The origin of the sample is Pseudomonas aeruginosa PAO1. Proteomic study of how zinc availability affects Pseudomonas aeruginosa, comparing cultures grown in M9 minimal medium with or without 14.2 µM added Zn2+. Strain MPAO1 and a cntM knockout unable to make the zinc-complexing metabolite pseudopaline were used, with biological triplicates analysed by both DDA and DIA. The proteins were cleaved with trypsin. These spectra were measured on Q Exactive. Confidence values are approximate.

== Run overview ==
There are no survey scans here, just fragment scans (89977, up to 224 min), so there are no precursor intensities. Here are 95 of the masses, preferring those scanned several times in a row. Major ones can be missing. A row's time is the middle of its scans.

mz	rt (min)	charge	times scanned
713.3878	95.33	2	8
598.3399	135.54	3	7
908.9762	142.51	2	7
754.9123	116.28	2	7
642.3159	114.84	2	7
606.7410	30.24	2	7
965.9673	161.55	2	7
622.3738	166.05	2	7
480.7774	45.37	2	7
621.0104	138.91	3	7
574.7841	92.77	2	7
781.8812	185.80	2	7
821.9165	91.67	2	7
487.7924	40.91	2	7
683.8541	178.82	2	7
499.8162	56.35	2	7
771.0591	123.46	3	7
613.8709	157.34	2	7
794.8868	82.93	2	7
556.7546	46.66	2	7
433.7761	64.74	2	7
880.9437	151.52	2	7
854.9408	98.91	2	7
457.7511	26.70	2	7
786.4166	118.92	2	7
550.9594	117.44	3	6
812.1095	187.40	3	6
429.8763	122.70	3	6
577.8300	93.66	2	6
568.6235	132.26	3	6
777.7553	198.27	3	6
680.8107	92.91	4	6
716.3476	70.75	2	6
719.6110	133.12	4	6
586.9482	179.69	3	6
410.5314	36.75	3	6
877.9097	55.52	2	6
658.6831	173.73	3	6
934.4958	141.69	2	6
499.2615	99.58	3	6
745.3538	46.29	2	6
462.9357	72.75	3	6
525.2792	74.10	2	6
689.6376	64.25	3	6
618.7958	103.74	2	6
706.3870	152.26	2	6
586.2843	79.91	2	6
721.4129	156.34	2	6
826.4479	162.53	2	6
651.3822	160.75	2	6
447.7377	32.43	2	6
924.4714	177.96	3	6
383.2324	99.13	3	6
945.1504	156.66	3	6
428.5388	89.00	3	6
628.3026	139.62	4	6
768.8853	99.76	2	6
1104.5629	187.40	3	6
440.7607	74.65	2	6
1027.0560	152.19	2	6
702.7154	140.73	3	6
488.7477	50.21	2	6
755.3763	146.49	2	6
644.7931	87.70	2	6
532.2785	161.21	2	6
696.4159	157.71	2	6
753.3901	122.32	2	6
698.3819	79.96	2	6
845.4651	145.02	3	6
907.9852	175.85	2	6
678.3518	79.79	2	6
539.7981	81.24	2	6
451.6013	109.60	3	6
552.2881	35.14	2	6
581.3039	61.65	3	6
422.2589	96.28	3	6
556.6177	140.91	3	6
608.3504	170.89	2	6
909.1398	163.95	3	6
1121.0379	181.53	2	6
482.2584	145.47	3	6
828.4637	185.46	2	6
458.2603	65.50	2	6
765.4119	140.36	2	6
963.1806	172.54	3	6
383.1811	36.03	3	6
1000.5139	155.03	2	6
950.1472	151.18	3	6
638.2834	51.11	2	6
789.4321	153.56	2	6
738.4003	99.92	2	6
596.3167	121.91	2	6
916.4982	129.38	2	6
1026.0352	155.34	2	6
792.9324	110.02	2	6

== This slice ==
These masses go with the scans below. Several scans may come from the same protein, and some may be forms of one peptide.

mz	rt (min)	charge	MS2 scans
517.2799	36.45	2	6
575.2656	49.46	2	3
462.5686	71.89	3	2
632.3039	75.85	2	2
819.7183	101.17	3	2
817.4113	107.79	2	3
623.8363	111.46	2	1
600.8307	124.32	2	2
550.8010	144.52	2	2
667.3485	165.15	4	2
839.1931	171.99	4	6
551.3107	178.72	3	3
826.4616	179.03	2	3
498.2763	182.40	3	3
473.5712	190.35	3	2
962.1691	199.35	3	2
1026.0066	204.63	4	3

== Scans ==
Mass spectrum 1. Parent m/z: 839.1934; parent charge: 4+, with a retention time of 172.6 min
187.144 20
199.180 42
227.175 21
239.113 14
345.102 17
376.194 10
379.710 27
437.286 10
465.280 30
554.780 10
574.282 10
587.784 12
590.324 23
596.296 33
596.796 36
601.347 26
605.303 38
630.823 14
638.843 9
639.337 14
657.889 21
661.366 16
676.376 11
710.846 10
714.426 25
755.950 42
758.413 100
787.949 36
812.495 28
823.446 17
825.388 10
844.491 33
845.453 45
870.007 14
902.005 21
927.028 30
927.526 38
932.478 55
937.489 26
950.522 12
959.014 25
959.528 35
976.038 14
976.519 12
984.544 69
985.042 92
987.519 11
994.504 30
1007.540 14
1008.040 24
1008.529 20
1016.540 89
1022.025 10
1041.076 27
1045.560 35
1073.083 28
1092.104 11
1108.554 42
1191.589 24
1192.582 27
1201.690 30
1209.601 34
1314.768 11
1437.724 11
Peptide: unidentified

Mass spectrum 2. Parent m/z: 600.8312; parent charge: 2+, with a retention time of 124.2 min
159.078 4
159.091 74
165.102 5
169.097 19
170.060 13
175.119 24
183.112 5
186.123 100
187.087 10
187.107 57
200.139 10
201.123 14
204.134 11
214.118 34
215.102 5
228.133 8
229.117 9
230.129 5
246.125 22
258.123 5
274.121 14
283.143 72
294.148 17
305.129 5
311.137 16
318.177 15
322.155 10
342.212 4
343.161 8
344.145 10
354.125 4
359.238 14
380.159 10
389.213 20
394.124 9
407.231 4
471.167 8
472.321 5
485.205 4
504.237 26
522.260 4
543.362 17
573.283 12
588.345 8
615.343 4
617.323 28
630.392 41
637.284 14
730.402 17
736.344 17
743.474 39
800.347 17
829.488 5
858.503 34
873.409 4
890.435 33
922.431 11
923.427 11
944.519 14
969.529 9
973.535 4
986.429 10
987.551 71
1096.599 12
Peptide: NVEDLSAIALR, near certain
From: L-lactate dehydrogenase (lldD, Q9HV37)
Fragment ions:
175.119	y1
359.238	y3
472.321	y4
543.362	y5
630.392	y6
743.474	y7
858.503	y8
987.551	y9
214.118	b2
343.161	b3
342.212	y3-NH3
969.529	y9-H2O
186.123	a2
344.145	int(VED)
Likely also present: YFC(cam)LLDANGK/2 at m/z 600.79, with y2 204.134, b2 311.137, y3 318.177, y4 389.213, b3 471.167, y5 504.237, y6 617.323, y8 890.435

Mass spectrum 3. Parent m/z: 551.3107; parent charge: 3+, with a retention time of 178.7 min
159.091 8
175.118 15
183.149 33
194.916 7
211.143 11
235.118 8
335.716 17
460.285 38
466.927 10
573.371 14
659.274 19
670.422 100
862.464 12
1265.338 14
Peptide: QAWSDAPLLPIATLR, very likely
From: AsmA domain-containing protein (PA5146, Q9HU38)
Fragment ions:
175.118	y1
460.285	y4
573.371	y5
670.422	y6
335.716	y6++
659.274	b6
183.149	int(PL-CO)
211.143	int(PL)
159.091	immonium W

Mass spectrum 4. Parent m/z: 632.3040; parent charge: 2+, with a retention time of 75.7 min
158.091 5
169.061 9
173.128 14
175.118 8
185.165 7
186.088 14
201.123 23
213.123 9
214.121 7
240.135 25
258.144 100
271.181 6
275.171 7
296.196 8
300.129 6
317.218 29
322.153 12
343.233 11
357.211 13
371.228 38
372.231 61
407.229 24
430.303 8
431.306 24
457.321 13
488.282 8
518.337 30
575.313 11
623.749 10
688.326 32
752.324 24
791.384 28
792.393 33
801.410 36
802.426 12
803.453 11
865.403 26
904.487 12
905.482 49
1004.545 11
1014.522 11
Peptide: GQGGVISLDDM(ox)R, very likely
From: AsmA domain-containing protein (PA5146, Q9HU38)
Fragment ions:
175.118	y1
322.153	y2
752.324	y6
865.403	y7
186.088	b2
300.129	b4
688.326	y6-CH4SO
801.410	y7-CH4SO
1014.522	y10-CH4SO
169.061	b2-NH3
158.091	a2

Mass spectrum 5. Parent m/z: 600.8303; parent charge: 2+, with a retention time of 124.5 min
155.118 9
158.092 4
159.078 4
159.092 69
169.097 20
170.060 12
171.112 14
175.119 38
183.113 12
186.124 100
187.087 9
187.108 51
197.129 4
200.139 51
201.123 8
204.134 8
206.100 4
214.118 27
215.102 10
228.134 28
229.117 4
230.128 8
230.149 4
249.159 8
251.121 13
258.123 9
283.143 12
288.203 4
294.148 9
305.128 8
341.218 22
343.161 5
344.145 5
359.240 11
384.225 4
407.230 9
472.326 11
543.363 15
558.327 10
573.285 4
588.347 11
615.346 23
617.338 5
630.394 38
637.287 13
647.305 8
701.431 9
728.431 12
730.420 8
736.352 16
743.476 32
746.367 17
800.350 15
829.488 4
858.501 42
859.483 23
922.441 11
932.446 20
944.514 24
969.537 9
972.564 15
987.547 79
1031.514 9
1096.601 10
The same precursor as scan 2 and at about the same time. Recurring here: that scan's y1, y3, y4, y5, y6, y7, y8 and y9.
Peptide: NVEDLSAIALR, near certain
From: L-lactate dehydrogenase (lldD, Q9HV37)
Fragment ions:
175.119	y1
288.203	y2
359.240	y3
472.326	y4
543.363	y5
630.394	y6
743.476	y7
858.501	y8
987.547	y9
214.118	b2
343.161	b3
158.092	y1-NH3
969.537	y9-H2O
186.124	a2
344.145	int(VED)
Likely also present: NILMIGPTGVGK/2 at m/z 600.34, with y2 204.134, b2 228.134, b3 341.218, y6 558.327, y7 615.346, y8 728.431

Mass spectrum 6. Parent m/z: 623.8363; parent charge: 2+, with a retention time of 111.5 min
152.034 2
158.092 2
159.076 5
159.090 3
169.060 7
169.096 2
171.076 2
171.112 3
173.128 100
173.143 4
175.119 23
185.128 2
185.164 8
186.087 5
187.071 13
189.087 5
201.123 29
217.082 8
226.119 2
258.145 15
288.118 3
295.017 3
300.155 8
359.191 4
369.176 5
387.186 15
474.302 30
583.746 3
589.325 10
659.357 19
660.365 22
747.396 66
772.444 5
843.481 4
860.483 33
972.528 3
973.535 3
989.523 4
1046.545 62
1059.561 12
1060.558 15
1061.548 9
Peptide: SIGEISADSLVR, near certain
From: L-lactate dehydrogenase (lldD, Q9HV37)
Fragment ions:
175.119	y1
474.302	y4
589.325	y5
660.365	y6
747.396	y7
860.483	y8
989.523	y9
1046.545	y10
201.123	b2
258.145	b3
387.186	b4
158.092	y1-NH3
369.176	b4-H2O
173.128	a2
359.191	a4
159.076	int(SA)
169.060	int(GE-H2O)
171.112	int(IG)
187.071	int(GE)
300.155	int(IGE)
Likely also present: GQSEAIAWNLR/2 at m/z 622.82, with b2 186.087, y5 659.357, y6 772.444, y7 843.481, y8 972.528, y9 1059.561

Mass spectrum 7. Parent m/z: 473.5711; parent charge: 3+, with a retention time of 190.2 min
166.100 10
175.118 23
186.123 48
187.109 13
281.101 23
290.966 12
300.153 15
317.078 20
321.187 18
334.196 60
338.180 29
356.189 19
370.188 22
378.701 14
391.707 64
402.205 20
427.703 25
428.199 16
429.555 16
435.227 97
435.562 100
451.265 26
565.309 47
Peptide: unknown

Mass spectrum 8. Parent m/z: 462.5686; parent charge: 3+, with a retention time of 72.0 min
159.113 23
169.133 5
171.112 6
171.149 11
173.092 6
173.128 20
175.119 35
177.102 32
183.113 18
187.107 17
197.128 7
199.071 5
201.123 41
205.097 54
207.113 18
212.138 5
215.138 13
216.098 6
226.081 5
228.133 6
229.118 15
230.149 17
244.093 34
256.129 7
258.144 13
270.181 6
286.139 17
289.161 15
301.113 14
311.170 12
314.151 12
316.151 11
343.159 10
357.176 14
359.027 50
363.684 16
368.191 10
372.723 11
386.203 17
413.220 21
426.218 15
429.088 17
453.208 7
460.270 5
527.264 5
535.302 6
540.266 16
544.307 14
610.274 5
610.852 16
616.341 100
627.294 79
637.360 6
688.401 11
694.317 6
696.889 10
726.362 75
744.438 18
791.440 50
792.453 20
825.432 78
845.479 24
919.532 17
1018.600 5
Peptide: FGADGIVVSNHGGR, near certain
From: L-lactate dehydrogenase (lldD, Q9HV37)
Fragment ions:
175.119	y1
289.161	y3
426.218	y4
540.266	y5
627.294	y6
314.151	y6++
726.362	y7
363.684	y7++
825.432	y8
413.220	y8++
205.097	b2
610.274	y6-NH3
177.102	a2
244.093	int(GAD)
270.181	int(GIV)
286.139	int(DGI)
301.113	int(GADG)
357.176	int(ADGI)

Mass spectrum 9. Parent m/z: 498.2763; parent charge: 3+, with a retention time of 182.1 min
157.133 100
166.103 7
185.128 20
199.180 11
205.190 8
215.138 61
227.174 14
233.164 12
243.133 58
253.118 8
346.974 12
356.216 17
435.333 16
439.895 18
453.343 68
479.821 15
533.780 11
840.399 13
Peptide: ALLELLIEHAHYA, very likely
From: Ornithine carbamoyltransferase, anabolic (argF, P11724)
Fragment ions:
253.118	y2
840.399	y7
533.780	y9++
185.128	b2
157.133	a2
356.216	int(LLE)

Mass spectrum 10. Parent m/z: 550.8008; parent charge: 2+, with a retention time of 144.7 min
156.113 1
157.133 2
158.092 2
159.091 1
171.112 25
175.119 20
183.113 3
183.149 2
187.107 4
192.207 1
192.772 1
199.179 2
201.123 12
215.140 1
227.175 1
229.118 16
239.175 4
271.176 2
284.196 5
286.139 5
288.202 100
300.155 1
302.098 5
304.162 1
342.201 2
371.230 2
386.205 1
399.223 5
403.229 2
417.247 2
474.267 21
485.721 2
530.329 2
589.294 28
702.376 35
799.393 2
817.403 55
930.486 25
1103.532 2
Peptide: GLLDLDADIR, near certain
From: AsmA domain-containing protein (PA5146, Q9HU38)
Fragment ions:
175.119	y1
288.202	y2
403.229	y3
474.267	y4
589.294	y5
702.376	y6
817.403	y7
930.486	y8
171.112	b2
284.196	b3
399.223	b4
158.092	y1-NH3
271.176	y2-NH3
386.205	y3-NH3
799.393	y7-H2O
371.230	a4
199.179	int(LL-CO)
201.123	int(LD-CO)
227.175	int(LL)
229.118	int(LD)
300.155	int(LDA)
302.098	int(DAD)
342.201	int(LLD)

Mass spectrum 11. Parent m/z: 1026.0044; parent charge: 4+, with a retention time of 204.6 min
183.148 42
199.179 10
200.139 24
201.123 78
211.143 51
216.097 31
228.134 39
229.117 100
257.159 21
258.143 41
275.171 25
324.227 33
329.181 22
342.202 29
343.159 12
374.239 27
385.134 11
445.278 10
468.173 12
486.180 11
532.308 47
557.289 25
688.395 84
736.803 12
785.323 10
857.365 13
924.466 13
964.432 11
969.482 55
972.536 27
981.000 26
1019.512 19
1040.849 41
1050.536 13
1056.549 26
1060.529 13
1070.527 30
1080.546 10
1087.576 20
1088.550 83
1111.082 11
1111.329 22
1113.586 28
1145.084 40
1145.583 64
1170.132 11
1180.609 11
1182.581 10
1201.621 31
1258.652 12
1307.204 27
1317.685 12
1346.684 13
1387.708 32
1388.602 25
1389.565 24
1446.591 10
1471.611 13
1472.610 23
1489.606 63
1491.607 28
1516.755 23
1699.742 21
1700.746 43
Peptide: no peptide assigned

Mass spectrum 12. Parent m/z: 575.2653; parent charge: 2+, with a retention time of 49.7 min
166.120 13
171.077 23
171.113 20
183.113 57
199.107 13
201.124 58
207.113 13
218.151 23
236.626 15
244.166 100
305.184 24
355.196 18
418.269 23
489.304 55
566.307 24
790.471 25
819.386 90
Peptide: VAC(cam)PEGYEPK, very likely
From: Ornithine carbamoyltransferase, anabolic (argF, P11724)
Fragment ions:
244.166	y2
819.386	y7
171.113	b2
355.196	y3-H2O
Likely also present: QTESTIAISAK/2 at m/z 574.81, with y2 218.151, y3 305.184, y4 418.269, y5 489.304, y8 790.471

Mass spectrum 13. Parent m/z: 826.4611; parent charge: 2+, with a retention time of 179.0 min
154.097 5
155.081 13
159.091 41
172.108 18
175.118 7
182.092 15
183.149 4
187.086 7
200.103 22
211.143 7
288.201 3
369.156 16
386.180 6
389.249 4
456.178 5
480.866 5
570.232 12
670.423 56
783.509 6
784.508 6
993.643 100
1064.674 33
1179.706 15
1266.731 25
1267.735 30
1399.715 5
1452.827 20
Peptide: QAWSDAPLLPIATLR, near certain
From: AsmA domain-containing protein (PA5146, Q9HU38)
Fragment ions:
175.118	y1
288.201	y2
389.249	y3
670.423	y6
783.509	y7
993.643	y9
1064.674	y10
1179.706	y11
1266.731	y12
1452.827	y13
200.103	b2
386.180	b3
182.092	b2-H2O
369.156	b3-NH3
570.232	b5-H2O
172.108	a2
183.149	int(PL-CO)
211.143	int(PL)
159.091	immonium W
1267.735	y12 iso1

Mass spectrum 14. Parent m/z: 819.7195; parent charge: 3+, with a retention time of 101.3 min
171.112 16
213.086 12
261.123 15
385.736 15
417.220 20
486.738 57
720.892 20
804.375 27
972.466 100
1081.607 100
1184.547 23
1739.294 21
Peptide: IGVEIQGDKSDMPDPAC(cam)QVNQR, toss-up
From: AsmA domain-containing protein (PA5146, Q9HU38), if the peptide is right
Fragment ions:
417.220	y3
804.375	y6
972.466	y8
486.738	y8++
1184.547	y10
171.112	b2
213.086	int(PD)

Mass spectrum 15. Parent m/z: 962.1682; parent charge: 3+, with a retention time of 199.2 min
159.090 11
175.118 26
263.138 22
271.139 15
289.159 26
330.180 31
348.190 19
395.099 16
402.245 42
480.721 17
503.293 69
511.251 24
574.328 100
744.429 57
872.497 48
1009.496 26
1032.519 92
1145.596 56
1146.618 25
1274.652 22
Peptide: FSLINGVLPDANLEQQLC(cam)QGIATLNR, very likely
From: AsmA domain-containing protein (PA5146, Q9HU38)
Fragment ions:
175.118	y1
289.159	y2
402.245	y3
503.293	y4
574.328	y5
744.429	y7
872.497	y8
1032.519	y9
1145.596	y10
348.190	b3
330.180	b3-H2O
271.139	int(NGV)
511.251	int(PDANL)

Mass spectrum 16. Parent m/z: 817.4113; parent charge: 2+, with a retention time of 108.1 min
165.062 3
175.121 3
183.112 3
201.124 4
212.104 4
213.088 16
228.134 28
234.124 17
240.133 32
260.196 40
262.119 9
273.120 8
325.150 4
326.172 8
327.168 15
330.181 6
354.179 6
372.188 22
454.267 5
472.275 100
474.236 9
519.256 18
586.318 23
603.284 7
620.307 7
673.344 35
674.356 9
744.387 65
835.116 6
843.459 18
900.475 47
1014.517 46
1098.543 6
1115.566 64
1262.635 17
Peptide: GSLNFTNGVASNPDLK, near certain
From: AsmA domain-containing protein (PA5146, Q9HU38)
Fragment ions:
260.196	y2
472.275	y4
586.318	y5
673.344	y6
744.387	y7
843.459	y8
900.475	y9
1014.517	y10
1115.566	y11
1262.635	y12
372.188	b4
519.256	b5
620.307	b6
454.267	y4-H2O
1098.543	y11-NH3
240.133	b3-H2O
354.179	b4-H2O
603.284	b6-NH3
183.112	int(SL-H2O)
201.124	int(SL)
212.104	int(NP)
213.088	int(PD)
228.134	int(LN)
234.124	int(NF-CO)
262.119	int(NF)
273.120	int(TNG)
326.172	int(PDL)

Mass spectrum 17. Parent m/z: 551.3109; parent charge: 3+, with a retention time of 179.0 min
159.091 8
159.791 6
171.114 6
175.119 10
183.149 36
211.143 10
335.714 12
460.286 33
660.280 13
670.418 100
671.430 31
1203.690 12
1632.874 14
Same precursor as scan 3 and at about the same time. Recurring here: scan 3's y1, y4, y6 and y6++.
Peptide: QAWSDAPLLPIATLR, toss-up
From: AsmA domain-containing protein (PA5146, Q9HU38), if the peptide is right
Fragment ions:
175.119	y1
460.286	y4
670.418	y6
335.714	y6++
183.149	int(PL-CO)
211.143	int(PL)
159.091	immonium W

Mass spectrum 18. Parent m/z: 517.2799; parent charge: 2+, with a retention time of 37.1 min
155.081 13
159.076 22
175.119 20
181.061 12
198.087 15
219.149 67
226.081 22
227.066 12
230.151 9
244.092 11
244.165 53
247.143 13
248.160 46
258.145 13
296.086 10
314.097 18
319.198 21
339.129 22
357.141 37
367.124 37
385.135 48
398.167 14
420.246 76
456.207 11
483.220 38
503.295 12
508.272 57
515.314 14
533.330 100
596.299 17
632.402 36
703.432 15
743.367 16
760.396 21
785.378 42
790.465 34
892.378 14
Peptide: QDSAVLTATK, near certain
From: AsmA domain-containing protein (PA5146, Q9HU38)
Fragment ions:
248.160	y2
319.198	y3
420.246	y4
533.330	y5
632.402	y6
703.432	y7
790.465	y8
244.092	b2
230.151	y2-H2O
515.314	y5-H2O
226.081	b2-H2O
227.066	b2-NH3
314.097	b3-NH3
385.135	b4-NH3
483.220	b5-H2O
596.299	b6-H2O
508.272	precursor-H2O++
159.076	int(SA)
258.145	int(SAV)

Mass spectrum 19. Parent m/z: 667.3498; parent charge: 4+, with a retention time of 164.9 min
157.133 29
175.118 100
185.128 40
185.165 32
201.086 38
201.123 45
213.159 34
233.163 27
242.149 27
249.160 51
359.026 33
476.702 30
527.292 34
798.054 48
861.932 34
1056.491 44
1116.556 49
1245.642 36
Peptide: unassigned

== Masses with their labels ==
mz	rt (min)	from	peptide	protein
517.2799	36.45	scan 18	QDSAVLTATK	AsmA domain-containing protein (Q9HU38)
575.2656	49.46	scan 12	VAC(cam)PEGYEPK	argF
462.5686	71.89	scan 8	FGADGIVVSNHGGR	lldD
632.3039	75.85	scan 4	GQGGVISLDDM(ox)R	AsmA domain-containing protein (Q9HU38)
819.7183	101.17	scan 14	IGVEIQGDKSDMPDPAC(cam)QVNQR (uncertain)	AsmA domain-containing protein (Q9HU38), if the peptide is right
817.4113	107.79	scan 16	GSLNFTNGVASNPDLK	AsmA domain-containing protein (Q9HU38)
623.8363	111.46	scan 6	SIGEISADSLVR	lldD
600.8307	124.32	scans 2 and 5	NVEDLSAIALR	lldD
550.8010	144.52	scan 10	GLLDLDADIR	AsmA domain-containing protein (Q9HU38)
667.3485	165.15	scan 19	unknown	-
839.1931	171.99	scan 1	unknown	-
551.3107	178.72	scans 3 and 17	QAWSDAPLLPIATLR	AsmA domain-containing protein (Q9HU38)
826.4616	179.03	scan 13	QAWSDAPLLPIATLR	AsmA domain-containing protein (Q9HU38)
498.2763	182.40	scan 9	ALLELLIEHAHYA	argF
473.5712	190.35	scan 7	unknown	-
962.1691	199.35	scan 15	FSLINGVLPDANLEQQLC(cam)QGIATLNR	AsmA domain-containing protein (Q9HU38)
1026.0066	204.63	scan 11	unknown	-

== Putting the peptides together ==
- Scans 2, 5, 6 and 8: 3 peptides of L-lactate dehydrogenase (lldD, Q9HV37). These scans cover residues 38-48, 265-278 and 366-377 of its 381 residues.
- Scans 3, 4, 10, 13, 15, 16 and 18: 6 peptides of AsmA domain-containing protein (PA5146, Q9HU38). These scans cover residues 447-461, 490-501, 519-528, 550-559, 578-603 and 622-637 of its 750 residues. Scans 14 and 17 may belong here too.
- Scans 9 and 12: 2 peptides of Ornithine carbamoyltransferase, anabolic (argF, P11724). These scans cover residues 180-189 and 293-305 of its 305 residues.